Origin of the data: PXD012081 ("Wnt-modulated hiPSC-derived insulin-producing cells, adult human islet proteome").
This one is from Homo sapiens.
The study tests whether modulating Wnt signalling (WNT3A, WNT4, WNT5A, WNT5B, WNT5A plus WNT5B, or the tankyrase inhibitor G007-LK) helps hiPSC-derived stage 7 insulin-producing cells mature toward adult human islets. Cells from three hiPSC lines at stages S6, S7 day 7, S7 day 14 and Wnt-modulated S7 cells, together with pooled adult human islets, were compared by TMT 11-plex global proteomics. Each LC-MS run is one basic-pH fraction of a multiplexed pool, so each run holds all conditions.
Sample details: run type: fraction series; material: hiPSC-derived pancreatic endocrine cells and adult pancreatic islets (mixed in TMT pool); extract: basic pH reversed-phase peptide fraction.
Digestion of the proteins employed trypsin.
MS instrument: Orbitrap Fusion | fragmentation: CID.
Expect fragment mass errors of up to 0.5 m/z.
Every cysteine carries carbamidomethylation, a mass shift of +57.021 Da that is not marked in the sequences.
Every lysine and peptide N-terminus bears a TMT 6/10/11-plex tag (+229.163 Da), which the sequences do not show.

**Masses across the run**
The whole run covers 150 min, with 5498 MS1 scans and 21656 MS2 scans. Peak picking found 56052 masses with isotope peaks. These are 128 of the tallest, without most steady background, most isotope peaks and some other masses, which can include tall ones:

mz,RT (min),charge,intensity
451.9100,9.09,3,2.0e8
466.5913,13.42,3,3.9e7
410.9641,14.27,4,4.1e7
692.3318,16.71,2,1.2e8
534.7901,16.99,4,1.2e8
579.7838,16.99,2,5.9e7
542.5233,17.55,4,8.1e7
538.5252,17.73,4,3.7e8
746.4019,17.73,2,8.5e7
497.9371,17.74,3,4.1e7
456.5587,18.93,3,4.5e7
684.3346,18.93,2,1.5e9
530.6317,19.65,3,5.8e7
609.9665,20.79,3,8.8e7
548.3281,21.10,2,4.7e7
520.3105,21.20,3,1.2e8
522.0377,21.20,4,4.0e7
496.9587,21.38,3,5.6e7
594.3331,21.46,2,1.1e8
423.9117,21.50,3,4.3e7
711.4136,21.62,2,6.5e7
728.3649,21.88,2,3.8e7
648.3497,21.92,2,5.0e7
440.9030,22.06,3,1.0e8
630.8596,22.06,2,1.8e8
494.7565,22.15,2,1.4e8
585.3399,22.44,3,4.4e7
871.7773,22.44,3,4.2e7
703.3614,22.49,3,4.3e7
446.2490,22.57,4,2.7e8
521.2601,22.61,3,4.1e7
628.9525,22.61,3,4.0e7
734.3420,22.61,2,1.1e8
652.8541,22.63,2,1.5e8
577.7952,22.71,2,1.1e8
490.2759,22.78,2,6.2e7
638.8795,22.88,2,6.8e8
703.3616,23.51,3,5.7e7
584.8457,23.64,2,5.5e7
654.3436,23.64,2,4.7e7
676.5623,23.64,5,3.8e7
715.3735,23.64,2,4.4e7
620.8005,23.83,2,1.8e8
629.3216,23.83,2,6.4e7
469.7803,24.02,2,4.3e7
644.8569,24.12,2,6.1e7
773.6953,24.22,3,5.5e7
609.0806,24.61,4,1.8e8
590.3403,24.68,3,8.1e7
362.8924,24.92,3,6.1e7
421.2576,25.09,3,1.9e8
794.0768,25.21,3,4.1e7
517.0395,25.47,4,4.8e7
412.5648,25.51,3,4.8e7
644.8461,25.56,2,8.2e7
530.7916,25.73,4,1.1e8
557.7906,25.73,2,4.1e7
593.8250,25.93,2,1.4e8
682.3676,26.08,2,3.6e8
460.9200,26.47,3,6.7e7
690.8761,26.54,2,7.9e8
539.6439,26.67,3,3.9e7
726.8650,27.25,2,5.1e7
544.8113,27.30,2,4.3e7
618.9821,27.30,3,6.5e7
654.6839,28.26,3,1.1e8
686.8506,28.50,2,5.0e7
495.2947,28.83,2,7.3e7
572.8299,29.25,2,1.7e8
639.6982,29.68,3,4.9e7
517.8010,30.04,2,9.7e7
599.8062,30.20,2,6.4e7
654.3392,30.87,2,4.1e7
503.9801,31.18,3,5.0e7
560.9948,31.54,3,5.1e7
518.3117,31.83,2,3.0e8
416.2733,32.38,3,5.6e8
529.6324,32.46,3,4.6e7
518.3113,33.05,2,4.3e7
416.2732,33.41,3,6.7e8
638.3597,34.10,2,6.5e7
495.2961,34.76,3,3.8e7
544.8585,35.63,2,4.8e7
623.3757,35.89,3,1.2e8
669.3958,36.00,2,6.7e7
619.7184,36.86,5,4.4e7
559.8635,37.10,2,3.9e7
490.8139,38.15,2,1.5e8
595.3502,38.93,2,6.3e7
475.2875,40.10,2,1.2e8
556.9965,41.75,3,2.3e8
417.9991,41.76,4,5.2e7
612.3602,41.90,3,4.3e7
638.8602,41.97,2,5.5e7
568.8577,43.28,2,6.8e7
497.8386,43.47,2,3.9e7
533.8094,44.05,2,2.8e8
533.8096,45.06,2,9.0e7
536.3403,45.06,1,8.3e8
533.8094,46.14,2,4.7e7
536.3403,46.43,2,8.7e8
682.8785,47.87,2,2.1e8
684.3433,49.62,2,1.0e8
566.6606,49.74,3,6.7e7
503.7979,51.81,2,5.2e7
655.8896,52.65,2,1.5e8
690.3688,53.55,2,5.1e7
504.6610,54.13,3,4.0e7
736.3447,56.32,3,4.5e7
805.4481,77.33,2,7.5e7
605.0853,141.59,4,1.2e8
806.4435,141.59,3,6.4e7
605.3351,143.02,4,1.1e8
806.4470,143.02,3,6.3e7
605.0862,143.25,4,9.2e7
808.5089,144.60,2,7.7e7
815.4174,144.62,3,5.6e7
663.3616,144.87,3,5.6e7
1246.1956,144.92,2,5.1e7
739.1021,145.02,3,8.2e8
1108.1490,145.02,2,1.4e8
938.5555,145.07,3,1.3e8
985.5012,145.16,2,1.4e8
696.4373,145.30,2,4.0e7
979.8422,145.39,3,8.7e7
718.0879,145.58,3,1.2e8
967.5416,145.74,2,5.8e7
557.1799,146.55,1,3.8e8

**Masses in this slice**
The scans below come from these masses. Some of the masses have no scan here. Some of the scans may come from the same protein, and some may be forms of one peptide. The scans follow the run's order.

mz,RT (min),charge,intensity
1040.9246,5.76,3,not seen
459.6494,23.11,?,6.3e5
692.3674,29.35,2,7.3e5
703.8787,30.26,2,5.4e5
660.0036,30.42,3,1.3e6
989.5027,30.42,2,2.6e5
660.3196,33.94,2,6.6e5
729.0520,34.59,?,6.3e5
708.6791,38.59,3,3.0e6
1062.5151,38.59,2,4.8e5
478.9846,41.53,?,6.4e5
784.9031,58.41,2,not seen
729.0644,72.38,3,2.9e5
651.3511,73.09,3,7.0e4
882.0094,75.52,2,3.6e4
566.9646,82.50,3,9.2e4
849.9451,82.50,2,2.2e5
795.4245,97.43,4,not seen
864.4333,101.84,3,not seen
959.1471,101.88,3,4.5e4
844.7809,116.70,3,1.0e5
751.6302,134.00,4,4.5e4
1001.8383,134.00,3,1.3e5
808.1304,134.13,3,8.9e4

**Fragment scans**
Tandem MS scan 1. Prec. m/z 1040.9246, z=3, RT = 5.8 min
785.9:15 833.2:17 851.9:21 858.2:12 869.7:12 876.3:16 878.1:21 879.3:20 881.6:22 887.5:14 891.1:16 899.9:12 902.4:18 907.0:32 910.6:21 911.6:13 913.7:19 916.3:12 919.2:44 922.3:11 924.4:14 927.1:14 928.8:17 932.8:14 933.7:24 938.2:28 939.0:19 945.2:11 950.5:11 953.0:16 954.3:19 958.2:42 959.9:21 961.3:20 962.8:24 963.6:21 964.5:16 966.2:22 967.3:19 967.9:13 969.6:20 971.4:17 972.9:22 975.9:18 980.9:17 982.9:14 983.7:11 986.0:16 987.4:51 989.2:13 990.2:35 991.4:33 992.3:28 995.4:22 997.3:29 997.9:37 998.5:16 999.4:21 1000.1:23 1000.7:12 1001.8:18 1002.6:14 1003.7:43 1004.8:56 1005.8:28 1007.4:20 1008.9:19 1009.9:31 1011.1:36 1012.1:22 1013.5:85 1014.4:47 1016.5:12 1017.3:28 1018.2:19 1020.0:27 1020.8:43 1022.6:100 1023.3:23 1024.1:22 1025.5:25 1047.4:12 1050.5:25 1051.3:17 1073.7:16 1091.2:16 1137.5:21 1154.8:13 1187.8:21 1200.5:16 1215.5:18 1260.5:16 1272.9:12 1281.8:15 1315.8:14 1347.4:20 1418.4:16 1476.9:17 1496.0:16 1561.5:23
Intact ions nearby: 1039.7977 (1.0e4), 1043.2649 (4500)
Proposed peptide: no confident match

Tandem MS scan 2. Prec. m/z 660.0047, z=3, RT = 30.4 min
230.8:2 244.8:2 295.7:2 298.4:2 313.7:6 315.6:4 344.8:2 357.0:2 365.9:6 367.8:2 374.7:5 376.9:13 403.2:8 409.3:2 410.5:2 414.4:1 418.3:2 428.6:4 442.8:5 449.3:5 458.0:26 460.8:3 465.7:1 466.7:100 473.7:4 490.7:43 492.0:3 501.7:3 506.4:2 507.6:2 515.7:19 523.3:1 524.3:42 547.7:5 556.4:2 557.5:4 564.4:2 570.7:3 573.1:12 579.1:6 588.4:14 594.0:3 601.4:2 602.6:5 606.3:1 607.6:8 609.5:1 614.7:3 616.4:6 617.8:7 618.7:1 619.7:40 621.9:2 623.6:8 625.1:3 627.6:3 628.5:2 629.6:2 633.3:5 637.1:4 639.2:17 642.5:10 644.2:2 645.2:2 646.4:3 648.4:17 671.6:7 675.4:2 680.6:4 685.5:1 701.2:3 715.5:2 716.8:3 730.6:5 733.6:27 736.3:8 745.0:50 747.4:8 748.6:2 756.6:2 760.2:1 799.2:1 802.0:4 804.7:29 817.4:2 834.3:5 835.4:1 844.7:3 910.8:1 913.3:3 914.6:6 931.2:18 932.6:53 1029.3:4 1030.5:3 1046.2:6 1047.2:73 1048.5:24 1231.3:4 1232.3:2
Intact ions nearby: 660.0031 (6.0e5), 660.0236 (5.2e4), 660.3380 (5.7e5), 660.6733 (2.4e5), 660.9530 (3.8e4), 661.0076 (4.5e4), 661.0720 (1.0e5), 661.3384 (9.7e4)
Proposed peptide: TESWAQDPSQENK
Match confidence: confident, 99%
Competing matches: none close
Source protein: Bile salt-activated lipase (CEL, P19835)
Assignments:
  458.0 b6-H2O²⁺ or y6-NH3²⁺
  466.7 y6²⁺
  490.7 y2
  515.7 b7-H2O²⁺ or y7-NH3²⁺
  524.3 y7²⁺ or b7²⁺
  573.1 b8²⁺
  607.6 b9-H2O²⁺
  619.7 y3
  623.6 y9²⁺
  680.6 b10²⁺
  730.6 y4-NH3
  733.6 b4
  745.0 b11²⁺
  747.4 y4
  802.0 b12²⁺
  804.7 b5
  932.6 b6

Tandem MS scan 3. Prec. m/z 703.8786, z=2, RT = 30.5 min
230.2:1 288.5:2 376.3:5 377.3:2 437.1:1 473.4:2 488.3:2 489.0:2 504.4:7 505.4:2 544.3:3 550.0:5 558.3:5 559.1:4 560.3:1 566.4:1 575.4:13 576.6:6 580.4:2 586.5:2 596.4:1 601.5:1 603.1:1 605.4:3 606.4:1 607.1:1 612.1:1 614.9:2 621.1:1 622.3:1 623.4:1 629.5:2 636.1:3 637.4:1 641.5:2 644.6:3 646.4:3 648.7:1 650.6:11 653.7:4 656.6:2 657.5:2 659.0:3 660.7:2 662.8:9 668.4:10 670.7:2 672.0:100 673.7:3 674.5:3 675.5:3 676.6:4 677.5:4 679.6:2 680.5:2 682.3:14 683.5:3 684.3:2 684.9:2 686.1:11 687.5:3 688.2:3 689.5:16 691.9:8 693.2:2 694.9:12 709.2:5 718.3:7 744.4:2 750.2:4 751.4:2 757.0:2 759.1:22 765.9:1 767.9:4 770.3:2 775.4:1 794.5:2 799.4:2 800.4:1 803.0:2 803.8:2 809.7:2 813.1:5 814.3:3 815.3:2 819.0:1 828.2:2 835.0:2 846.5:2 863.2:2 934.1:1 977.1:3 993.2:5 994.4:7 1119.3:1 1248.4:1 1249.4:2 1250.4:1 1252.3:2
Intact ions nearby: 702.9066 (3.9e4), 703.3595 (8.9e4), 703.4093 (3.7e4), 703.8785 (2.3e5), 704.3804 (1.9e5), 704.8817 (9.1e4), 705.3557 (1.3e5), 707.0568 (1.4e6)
Proposed peptide: no confident match

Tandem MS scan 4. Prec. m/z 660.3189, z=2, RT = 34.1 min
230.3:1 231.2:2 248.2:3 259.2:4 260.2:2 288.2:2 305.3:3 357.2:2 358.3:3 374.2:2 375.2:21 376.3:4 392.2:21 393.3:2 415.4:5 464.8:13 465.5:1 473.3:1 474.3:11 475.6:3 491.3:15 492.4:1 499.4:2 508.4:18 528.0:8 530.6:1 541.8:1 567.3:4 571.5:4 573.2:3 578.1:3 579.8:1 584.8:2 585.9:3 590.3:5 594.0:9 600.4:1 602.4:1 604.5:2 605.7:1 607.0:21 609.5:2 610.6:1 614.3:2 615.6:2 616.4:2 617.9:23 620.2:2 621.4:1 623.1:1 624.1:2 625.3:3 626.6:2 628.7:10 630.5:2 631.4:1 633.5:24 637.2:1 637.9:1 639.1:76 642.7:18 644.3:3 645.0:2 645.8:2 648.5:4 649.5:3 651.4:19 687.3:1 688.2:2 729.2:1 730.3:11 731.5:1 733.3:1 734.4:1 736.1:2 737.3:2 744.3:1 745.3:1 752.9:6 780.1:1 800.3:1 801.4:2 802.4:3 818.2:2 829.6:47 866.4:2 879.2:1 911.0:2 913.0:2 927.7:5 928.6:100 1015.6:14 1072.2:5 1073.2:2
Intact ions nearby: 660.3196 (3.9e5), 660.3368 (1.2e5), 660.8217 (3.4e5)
Proposed peptide: SSYYVVSGND
Match confidence: confident, 99%
Competing matches: none close
Source protein: Microtubule-associated protein 1B (MAP1B, P46821)
Assignments:
  248.2 y2
  305.3 y3
  374.2 y4-H2O
  375.2 y4-NH3
  392.2 y4
  393.3 y4 isotope
  474.3 y5-NH3
  491.3 y5
  492.4 y5 isotope
  567.3 b3
  573.2 y6-NH3
  590.3 y6
  651.4 parent-H2O²⁺
  730.3 b4
  829.6 b5
  928.6 b6
  1015.6 b7

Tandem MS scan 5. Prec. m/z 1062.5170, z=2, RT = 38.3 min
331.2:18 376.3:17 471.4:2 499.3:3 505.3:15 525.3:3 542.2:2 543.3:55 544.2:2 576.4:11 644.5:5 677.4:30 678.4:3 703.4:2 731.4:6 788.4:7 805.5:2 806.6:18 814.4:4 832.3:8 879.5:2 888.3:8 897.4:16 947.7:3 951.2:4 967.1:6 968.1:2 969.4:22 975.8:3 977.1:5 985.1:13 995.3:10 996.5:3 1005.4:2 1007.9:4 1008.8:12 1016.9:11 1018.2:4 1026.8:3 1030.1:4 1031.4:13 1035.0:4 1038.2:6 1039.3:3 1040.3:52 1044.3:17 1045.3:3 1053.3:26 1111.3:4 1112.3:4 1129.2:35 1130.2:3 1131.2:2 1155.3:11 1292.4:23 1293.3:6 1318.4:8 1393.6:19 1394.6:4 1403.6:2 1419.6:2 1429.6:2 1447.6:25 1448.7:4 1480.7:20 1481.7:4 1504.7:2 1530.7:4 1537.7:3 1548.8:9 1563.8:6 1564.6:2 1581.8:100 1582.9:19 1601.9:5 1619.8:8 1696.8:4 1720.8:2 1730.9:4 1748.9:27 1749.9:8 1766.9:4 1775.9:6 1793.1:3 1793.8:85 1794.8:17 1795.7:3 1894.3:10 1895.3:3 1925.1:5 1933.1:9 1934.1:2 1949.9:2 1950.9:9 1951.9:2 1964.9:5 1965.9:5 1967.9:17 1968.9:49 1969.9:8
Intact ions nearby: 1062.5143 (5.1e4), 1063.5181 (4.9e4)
Proposed peptide: TPDTSTYCYETAEK
Match confidence: confident, 99%
Competing matches: none close
Source protein: Microtubule-associated protein 1B (MAP1B, P46821)
Assignments:
  331.2 b1
  376.3 y1
  505.3 y2
  525.3 b3-H2O
  543.3 b3
  544.2 b3 isotope
  576.4 y3
  644.5 b4
  677.4 y4
  678.4 y4 isotope
  703.4 a5
  731.4 b5
  788.4 y5-H2O
  806.6 y5
  814.4 b6-H2O
  832.3 b6
  897.4 y13²⁺
  969.4 y6
  1053.3 parent-H2O²⁺
  1292.4 y8
  1293.3 y8 isotope
  1393.6 y9
  1394.6 y9 isotope
  1419.6 a10
  1429.6 b10-H2O
  1447.6 b10
  1448.7 b10 isotope
  1480.7 y10
  1481.7 y10 isotope
  1530.7 b11-H2O
  1548.8 b11
  1563.8 y11-H2O
  1581.8 y11
  1582.9 y11 isotope
  1619.8 b12
  1696.8 y12
  1720.8 a13
  1748.9 b13
  1749.9 b13 isotope
  1775.9 y13-H2O
  1793.8 y13
  1794.8 y13 isotope

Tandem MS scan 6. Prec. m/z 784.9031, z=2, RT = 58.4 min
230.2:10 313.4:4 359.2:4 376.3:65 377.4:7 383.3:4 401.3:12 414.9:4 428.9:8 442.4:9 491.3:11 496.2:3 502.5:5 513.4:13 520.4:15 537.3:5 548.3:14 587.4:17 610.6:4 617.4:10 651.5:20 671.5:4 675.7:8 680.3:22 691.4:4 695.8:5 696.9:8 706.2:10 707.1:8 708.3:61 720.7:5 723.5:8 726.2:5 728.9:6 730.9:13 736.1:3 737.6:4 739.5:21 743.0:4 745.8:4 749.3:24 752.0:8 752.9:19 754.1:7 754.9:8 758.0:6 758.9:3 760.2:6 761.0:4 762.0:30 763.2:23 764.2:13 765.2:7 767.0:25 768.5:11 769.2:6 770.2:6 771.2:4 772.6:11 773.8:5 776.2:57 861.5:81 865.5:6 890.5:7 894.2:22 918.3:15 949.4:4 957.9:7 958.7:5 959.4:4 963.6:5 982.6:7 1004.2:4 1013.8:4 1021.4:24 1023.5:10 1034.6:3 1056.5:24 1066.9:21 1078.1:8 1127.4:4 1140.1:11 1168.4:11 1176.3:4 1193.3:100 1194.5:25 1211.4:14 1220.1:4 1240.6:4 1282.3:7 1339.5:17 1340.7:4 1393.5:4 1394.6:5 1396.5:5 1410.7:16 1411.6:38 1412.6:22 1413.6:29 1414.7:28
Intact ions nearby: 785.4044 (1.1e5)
Proposed peptide: GNFCPLCDK
Match confidence: confident, 99%
Competing matches: none close
Source protein: Histone-lysine N-methyltransferase 2A (KMT2A, Q03164)
Assignments:
  359.2 y1-NH3
  376.3 y1
  377.4 y1 isotope
  383.3 b2-H2O
  401.3 b2
  491.3 y2
  520.4 a3
  548.3 b3
  651.5 y3
  680.3 a4
  691.4 b4-NH3
  708.3 b4
  776.2 parent-H2O²⁺
  861.5 y5
  890.5 a6
  918.3 b6
  1021.4 y6
  1168.4 y7
  1193.3 b8
  1194.5 b8 isotope

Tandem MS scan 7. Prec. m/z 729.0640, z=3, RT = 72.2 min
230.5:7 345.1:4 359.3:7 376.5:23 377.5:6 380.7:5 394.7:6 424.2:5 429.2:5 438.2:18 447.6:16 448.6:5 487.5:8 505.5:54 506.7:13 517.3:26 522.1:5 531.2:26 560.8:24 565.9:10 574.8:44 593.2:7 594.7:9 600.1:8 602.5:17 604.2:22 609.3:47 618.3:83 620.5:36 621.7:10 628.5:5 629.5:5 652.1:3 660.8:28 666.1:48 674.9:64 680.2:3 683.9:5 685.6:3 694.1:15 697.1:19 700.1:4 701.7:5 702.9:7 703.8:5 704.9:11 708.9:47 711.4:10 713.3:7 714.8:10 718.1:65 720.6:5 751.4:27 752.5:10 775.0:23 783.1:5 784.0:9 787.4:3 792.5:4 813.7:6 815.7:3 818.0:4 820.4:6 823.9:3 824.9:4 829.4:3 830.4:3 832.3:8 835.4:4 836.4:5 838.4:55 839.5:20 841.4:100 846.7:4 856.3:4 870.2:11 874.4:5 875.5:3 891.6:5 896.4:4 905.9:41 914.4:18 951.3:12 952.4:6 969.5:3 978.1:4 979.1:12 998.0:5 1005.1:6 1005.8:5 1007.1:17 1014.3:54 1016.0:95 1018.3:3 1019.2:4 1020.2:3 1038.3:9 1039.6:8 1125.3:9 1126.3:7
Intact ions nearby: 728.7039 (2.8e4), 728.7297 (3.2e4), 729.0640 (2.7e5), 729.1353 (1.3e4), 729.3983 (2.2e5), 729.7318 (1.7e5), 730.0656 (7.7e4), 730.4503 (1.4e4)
Proposed peptide: EKASWSSLSMDEK
Match confidence: confident, 99%
Competing matches: none close
Source protein: Cytochrome c oxidase subunit 4 isoform 1, mitochondrial (COX4I1, P13073)
Assignments:
  376.5 y1
  377.5 y1 isotope
  438.2 b4²⁺
  505.5 y2
  506.7 y2 isotope
  531.2 b5²⁺
  602.5 y3-H2O
  618.3 b7²⁺
  620.5 y3
  621.7 y3 isotope
  700.1 y10²⁺
  718.1 b9²⁺
  751.4 y4
  752.5 y4 isotope
  838.4 y5
  839.5 y5 isotope
  841.4 b11²⁺
  905.9 b12²⁺
  914.4 y12²⁺

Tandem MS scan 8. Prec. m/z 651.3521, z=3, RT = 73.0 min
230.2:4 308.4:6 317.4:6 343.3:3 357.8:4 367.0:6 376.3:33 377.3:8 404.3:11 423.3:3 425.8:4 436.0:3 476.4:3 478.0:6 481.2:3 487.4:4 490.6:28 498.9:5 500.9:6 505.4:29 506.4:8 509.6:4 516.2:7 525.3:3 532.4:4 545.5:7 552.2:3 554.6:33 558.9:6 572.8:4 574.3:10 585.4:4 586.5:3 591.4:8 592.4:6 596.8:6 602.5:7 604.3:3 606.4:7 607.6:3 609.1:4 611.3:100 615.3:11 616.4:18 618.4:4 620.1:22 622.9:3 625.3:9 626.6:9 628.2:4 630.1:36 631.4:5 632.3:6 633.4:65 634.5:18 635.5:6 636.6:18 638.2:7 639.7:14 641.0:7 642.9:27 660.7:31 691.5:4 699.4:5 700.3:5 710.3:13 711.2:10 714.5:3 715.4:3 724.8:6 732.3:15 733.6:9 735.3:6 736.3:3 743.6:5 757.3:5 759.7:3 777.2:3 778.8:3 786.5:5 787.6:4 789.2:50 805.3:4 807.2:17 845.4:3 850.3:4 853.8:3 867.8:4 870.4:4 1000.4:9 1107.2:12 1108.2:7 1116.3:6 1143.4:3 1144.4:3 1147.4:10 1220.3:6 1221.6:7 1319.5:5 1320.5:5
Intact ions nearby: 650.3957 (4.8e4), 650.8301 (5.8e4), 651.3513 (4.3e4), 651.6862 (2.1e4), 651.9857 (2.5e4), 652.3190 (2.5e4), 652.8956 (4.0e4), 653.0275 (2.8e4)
Proposed peptide: FTQEDEQLVQEK
Match confidence: confident, 99%
Competing matches: none close
Source protein: NFX1-type zinc finger-containing protein 1 (ZNFX1, Q9P2E3)
Assignments:
  376.3 y1
  490.6 b6²⁺
  505.4 y2
  506.4 y2 isotope
  554.6 b7²⁺
  606.4 b3
  611.3 b8²⁺
  615.3 y3-H2O
  616.4 y3-NH3
  633.4 y3
  634.5 y3 isotope
  660.7 b9²⁺
  714.5 y4-H2O
  732.3 y4
  789.2 b11²⁺

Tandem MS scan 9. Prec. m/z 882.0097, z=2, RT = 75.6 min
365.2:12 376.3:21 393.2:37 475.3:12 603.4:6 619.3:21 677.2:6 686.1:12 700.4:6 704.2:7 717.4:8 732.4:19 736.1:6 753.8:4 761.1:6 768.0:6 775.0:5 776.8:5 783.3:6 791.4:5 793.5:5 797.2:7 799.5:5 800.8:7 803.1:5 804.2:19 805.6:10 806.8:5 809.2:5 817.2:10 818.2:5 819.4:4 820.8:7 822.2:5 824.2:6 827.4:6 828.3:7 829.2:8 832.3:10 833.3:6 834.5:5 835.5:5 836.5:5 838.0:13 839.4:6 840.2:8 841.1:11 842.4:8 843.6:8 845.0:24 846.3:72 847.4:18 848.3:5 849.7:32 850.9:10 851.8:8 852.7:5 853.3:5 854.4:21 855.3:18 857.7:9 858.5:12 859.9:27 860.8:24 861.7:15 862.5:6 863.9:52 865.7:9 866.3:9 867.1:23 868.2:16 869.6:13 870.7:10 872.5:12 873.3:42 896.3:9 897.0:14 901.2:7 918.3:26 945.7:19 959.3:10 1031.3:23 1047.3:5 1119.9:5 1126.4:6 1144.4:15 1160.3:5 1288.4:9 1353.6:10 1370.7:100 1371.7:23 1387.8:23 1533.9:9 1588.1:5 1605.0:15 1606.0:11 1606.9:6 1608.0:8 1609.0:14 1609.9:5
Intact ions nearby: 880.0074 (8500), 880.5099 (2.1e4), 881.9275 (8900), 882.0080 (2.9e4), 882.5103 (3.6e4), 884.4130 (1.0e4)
Proposed peptide: YPEIINSNQVK
Match confidence: confident, 99%
Competing matches: none close
Source protein: Secretogranin-2 (SCG2, P13521)
Assignments:
  365.2 a1
  376.3 y1
  393.2 b1
  475.3 y2
  603.4 y3
  619.3 b3
  686.1 y10²⁺
  700.4 y4-NH3
  717.4 y4
  732.4 b4
  804.2 y5
  827.4 b5-H2O
  873.3 parent-H2O²⁺
  918.3 y6
  1031.3 y7
  1144.4 y8
  1288.4 b9
  1370.7 y10
  1371.7 y10 isotope
  1387.8 b10

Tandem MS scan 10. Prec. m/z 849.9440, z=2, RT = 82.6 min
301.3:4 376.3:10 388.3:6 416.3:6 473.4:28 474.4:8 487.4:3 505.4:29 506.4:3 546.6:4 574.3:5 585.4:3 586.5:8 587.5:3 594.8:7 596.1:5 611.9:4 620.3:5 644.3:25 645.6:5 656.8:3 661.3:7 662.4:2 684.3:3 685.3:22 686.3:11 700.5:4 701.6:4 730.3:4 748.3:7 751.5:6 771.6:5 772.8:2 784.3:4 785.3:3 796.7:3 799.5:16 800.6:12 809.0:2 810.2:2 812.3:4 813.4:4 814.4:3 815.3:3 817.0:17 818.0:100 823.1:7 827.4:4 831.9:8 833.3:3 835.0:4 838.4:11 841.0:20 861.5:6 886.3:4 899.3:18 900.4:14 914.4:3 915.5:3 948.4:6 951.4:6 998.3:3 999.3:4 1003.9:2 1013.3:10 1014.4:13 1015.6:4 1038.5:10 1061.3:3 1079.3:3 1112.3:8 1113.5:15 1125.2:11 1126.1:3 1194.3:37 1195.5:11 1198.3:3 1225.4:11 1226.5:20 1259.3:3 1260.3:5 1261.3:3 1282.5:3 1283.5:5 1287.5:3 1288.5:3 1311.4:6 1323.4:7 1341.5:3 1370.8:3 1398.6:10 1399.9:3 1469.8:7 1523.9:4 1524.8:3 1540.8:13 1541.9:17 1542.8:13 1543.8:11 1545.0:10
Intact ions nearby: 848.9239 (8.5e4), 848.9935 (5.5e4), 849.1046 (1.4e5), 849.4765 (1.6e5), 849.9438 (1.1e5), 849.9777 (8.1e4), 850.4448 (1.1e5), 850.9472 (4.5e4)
Relative to scan 7, this peptide measures about 486.30 Da lighter. Recurring here: that scan's y1, y2, y3, y4 and y5.
Proposed peptide: ASWSSLSMDEK
Match confidence: confident, 99%
Competing matches: none close
Source protein: Cytochrome c oxidase subunit 4 isoform 1, mitochondrial (COX4I1, P13073)
Assignments:
  301.3 b1
  376.3 y1
  388.3 b2
  487.4 y2-H2O
  505.4 y2
  506.4 y2 isotope
  574.3 b3
  620.3 y3
  661.3 b4
  662.4 b4 isotope
  748.3 b5
  751.5 y4
  838.4 y5
  841.0 parent-H2O²⁺
  861.5 b6
  1038.5 y7
  1398.6 y10

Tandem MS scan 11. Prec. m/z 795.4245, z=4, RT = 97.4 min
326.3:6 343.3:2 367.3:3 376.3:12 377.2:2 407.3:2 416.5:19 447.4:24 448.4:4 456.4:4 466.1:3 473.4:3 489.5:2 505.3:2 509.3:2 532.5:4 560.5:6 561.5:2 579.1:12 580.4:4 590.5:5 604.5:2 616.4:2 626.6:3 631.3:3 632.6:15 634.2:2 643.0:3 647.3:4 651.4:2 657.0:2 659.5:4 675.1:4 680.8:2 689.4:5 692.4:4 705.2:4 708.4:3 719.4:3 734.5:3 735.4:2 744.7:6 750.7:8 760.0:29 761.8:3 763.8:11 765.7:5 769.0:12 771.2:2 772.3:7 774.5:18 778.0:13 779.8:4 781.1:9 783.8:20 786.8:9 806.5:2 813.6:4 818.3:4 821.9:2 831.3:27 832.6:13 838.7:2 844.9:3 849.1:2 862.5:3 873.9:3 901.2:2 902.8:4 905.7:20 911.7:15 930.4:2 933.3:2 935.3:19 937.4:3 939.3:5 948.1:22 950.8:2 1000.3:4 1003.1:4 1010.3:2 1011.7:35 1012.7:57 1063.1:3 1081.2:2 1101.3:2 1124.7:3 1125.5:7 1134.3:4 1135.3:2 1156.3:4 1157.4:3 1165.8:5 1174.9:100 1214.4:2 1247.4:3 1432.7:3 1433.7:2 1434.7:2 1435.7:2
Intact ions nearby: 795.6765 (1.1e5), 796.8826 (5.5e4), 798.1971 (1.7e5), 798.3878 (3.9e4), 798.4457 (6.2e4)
Proposed peptide: SNEVFQESEEEKQPEVPSSLAK
Match confidence: confident, 99%
Competing matches: none close
Source protein: Protein Niban 1 (NIBAN1, Q9BZQ8)
Assignments:
  376.3 y1
  377.2 y1 isotope
  416.5 y6²⁺
  447.4 y2
  448.4 y2 isotope
  579.1 y9²⁺
  647.3 y4
  659.5 b4
  734.5 y5
  735.4 y5 isotope
  806.5 b5
  831.3 y6
  948.1 b12²⁺
  1011.7 b13²⁺
  1174.9 b16²⁺

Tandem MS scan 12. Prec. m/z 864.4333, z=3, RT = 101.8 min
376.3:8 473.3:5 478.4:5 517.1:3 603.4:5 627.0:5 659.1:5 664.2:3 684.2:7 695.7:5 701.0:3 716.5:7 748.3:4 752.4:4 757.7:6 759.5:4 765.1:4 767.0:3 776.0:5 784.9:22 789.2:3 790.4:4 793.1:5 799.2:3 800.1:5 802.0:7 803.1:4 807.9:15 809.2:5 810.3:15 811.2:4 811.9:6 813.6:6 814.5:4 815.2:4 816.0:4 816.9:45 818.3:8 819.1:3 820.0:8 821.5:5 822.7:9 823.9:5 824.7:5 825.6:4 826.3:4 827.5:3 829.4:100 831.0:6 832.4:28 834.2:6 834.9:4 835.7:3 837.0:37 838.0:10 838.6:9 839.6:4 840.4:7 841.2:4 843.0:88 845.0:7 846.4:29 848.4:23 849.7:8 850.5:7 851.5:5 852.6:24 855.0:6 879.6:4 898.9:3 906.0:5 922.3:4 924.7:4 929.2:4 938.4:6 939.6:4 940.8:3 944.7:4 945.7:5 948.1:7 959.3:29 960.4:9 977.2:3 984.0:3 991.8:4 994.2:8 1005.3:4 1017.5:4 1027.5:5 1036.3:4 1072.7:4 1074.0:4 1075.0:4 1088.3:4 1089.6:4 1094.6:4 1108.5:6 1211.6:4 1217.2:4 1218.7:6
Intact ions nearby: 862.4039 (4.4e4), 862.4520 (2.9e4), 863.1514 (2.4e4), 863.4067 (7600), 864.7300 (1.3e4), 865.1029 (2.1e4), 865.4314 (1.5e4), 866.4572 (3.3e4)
Proposed peptide: RGDFIHVM[+15.9949]DNSDPNWWK
Match confidence: fairly confident, 95%
Competing matches: none close
Source protein: Growth factor receptor-bound protein 2 (GRB2, P62993)
Assignments:
  376.3 y1
  748.3 y3
  807.9 b12-H2O²⁺
  810.3 y11-NH3²⁺ or y11-H2O²⁺
  816.9 b12²⁺
  818.3 b5
  959.3 y5
  960.4 y5 isotope

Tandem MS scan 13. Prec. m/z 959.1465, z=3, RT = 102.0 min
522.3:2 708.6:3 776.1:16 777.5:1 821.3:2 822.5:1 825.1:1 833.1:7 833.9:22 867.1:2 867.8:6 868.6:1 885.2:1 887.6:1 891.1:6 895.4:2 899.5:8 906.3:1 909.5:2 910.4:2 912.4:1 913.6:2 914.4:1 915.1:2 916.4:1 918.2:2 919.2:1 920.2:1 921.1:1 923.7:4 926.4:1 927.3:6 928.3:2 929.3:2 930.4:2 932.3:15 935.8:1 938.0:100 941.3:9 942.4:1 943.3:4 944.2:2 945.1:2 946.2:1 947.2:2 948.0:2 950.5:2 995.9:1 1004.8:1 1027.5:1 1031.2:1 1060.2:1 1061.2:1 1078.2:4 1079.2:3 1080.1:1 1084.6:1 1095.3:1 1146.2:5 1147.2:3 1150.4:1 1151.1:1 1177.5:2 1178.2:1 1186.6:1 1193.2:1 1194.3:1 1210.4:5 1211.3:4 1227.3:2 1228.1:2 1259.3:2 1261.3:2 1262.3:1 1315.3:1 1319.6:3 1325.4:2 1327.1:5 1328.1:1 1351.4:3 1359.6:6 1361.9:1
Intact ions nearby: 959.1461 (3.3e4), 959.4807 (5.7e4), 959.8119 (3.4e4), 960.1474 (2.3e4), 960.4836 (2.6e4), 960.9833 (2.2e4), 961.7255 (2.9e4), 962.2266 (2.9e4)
Proposed peptide: QM[+15.9949]AYENLN[+0.9840]DKDQELGEYLAR
Match confidence: fairly confident, 90%
Competing matches: QM[+15.9949]AYEN[+0.9840]LNDKDQELGEYLAR [doubtful, 5%]
Source protein: Secretogranin-2 (SCG2, P13521)
Assignments for the leading candidate:
  776.1 y11²⁺
  821.3 y7
  899.5 b11²⁺
  932.3 y8-H2O
  1210.4 b8
  1211.3 b8 isotope
  1325.4 b9

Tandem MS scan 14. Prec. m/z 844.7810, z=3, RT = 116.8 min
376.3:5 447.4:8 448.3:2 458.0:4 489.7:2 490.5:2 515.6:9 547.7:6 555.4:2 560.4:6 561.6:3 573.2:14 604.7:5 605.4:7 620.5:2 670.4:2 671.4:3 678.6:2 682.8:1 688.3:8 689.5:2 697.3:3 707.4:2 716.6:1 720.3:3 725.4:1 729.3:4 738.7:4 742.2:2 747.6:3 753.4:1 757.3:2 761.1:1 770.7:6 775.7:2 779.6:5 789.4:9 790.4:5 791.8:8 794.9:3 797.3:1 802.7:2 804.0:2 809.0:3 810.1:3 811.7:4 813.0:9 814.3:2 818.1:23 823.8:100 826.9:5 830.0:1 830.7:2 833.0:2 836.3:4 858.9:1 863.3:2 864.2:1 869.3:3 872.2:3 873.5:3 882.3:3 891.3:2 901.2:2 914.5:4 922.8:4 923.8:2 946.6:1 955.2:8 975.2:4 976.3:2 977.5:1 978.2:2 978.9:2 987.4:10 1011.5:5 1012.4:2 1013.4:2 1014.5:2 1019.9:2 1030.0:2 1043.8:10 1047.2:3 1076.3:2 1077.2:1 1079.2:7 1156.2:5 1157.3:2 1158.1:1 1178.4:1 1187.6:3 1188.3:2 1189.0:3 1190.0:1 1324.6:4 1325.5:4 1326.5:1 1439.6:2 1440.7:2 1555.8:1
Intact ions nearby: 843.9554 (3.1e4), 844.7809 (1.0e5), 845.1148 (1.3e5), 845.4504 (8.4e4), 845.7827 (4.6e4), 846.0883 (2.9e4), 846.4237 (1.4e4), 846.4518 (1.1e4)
Proposed peptide: M[+15.9949]EKDDDFTTWTQLAK
Match confidence: confident, 99%
Competing matches: none close
Source protein: Protein O-linked-mannose beta-1,2-N-acetylglucosaminyltransferase 1 (POMGNT1, Q8WZA1)
Assignments:
  376.3 y1
  447.4 y2
  448.3 y2 isotope
  560.4 y3
  561.6 y3 isotope
  779.6 b9²⁺
  789.4 y5
  790.4 y5 isotope
  987.4 b12²⁺
  1043.8 b13²⁺

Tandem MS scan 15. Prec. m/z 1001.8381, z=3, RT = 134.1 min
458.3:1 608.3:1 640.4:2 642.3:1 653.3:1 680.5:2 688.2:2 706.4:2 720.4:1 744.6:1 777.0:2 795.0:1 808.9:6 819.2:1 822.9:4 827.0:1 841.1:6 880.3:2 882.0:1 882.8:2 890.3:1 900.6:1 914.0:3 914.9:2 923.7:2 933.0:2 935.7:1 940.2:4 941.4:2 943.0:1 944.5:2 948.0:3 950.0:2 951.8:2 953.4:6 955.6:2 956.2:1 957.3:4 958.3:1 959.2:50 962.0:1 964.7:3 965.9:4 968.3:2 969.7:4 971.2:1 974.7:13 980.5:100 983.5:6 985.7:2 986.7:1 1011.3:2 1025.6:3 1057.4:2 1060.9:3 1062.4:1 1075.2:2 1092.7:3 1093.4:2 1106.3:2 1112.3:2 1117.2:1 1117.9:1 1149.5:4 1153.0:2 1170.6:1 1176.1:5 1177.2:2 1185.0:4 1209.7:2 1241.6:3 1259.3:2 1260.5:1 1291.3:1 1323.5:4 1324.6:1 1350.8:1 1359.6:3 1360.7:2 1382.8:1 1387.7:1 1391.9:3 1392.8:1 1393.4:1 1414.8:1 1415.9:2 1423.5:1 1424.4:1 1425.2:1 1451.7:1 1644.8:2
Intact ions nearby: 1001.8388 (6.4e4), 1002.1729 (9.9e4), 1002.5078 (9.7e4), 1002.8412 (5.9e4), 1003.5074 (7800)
Proposed peptide: EGM[+15.9949]TKEECLQFTANALALAM[+15.9949]ER
Match confidence: fairly confident, 90%
Competing matches: none close
Source protein: Proteasome subunit beta type-6 (PSMB6, P28072)
Assignments:
  706.4 y6
  777.0 b9²⁺
  841.1 b10²⁺
  1149.5 b16²⁺
  1176.1 b17-H2O²⁺
  1185.0 b17²⁺
  1241.6 b18²⁺

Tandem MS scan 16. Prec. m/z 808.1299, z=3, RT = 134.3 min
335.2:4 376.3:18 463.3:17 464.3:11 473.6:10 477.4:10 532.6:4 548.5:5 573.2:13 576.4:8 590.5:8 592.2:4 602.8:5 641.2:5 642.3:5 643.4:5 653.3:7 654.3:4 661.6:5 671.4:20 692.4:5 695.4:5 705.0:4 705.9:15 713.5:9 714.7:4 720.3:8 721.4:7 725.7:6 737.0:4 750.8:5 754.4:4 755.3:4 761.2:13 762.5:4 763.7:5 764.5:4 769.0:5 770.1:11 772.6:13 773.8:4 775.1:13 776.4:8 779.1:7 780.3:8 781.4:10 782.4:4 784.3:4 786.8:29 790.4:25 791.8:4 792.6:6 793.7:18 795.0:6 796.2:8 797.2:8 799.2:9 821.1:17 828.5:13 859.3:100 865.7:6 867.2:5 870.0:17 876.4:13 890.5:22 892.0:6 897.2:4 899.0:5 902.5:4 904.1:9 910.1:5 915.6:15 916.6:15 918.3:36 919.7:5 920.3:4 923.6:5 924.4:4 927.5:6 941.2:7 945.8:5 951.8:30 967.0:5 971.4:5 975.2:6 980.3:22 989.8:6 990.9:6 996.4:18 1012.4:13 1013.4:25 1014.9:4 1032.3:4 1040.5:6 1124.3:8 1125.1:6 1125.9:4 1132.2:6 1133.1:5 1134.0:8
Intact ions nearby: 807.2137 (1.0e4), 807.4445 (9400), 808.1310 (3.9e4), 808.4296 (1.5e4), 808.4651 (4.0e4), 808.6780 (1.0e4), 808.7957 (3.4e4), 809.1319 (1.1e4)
Proposed peptide: IQSIPENSVNVAIDHLSK
Match confidence: confident, 99%
Competing matches: none close
Source protein: A-kinase anchor protein 9 (AKAP9, Q99996)
Assignments:
  376.3 y1
  463.3 y2
  576.4 y3
  590.5 b9-H2O²⁺
  671.4 b4
  695.4 y4-H2O
  705.9 b11²⁺
  713.5 y4
  828.5 y5
  876.4 y14²⁺

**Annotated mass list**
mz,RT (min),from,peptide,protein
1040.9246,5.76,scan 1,unknown,-
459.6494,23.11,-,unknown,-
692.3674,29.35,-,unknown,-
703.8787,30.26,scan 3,unknown,-
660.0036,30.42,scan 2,TESWAQDPSQENK,CEL
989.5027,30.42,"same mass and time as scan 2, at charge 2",TESWAQDPSQENK,CEL
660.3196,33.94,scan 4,SSYYVVSGND,MAP1B
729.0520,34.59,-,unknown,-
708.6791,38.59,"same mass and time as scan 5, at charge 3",TPDTSTYCYETAEK,MAP1B
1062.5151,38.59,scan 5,TPDTSTYCYETAEK,MAP1B
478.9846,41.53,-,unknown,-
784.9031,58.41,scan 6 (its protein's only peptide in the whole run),GNFCPLCDK,KMT2A (rests on one peptide)
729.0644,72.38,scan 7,EKASWSSLSMDEK,COX4I1
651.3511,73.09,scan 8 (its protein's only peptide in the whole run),FTQEDEQLVQEK,ZNFX1 (rests on one peptide)
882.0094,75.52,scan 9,YPEIINSNQVK,SCG2
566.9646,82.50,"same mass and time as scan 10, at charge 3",ASWSSLSMDEK,COX4I1
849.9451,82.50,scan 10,ASWSSLSMDEK,COX4I1
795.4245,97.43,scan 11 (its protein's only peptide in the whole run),SNEVFQESEEEKQPEVPSSLAK,NIBAN1 (rests on one peptide)
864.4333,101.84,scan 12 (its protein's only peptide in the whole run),RGDFIHVM[+15.9949]DNSDPNWWK,GRB2 (rests on one peptide)
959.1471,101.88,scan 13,QM[+15.9949]AYENLN[+0.9840]DKDQELGEYLAR (site uncertain),SCG2
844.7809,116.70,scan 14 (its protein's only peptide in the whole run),M[+15.9949]EKDDDFTTWTQLAK,POMGNT1 (rests on one peptide)
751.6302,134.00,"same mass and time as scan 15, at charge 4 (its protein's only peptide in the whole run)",EGM[+15.9949]TKEECLQFTANALALAM[+15.9949]ER,PSMB6 (rests on one peptide)
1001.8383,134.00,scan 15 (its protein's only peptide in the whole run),EGM[+15.9949]TKEECLQFTANALALAM[+15.9949]ER,PSMB6 (rests on one peptide)
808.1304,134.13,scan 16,IQSIPENSVNVAIDHLSK,AKAP9

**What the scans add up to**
- Scans 4 and 5: 2 peptides of Microtubule-associated protein 1B (MAP1B, P46821). These scans cover residues 2034-2047 and 2382-2391 of its 2468 residues.
- Scans 7 and 10: 2 peptides of Cytochrome c oxidase subunit 4 isoform 1, mitochondrial (COX4I1, P13073). These scans cover residues 66-78 of its 169 residues.
- Scans 9 and 13: 2 peptides of Secretogranin-2 (SCG2, P13521). These scans cover residues 491-510 and 515-525 of its 617 residues.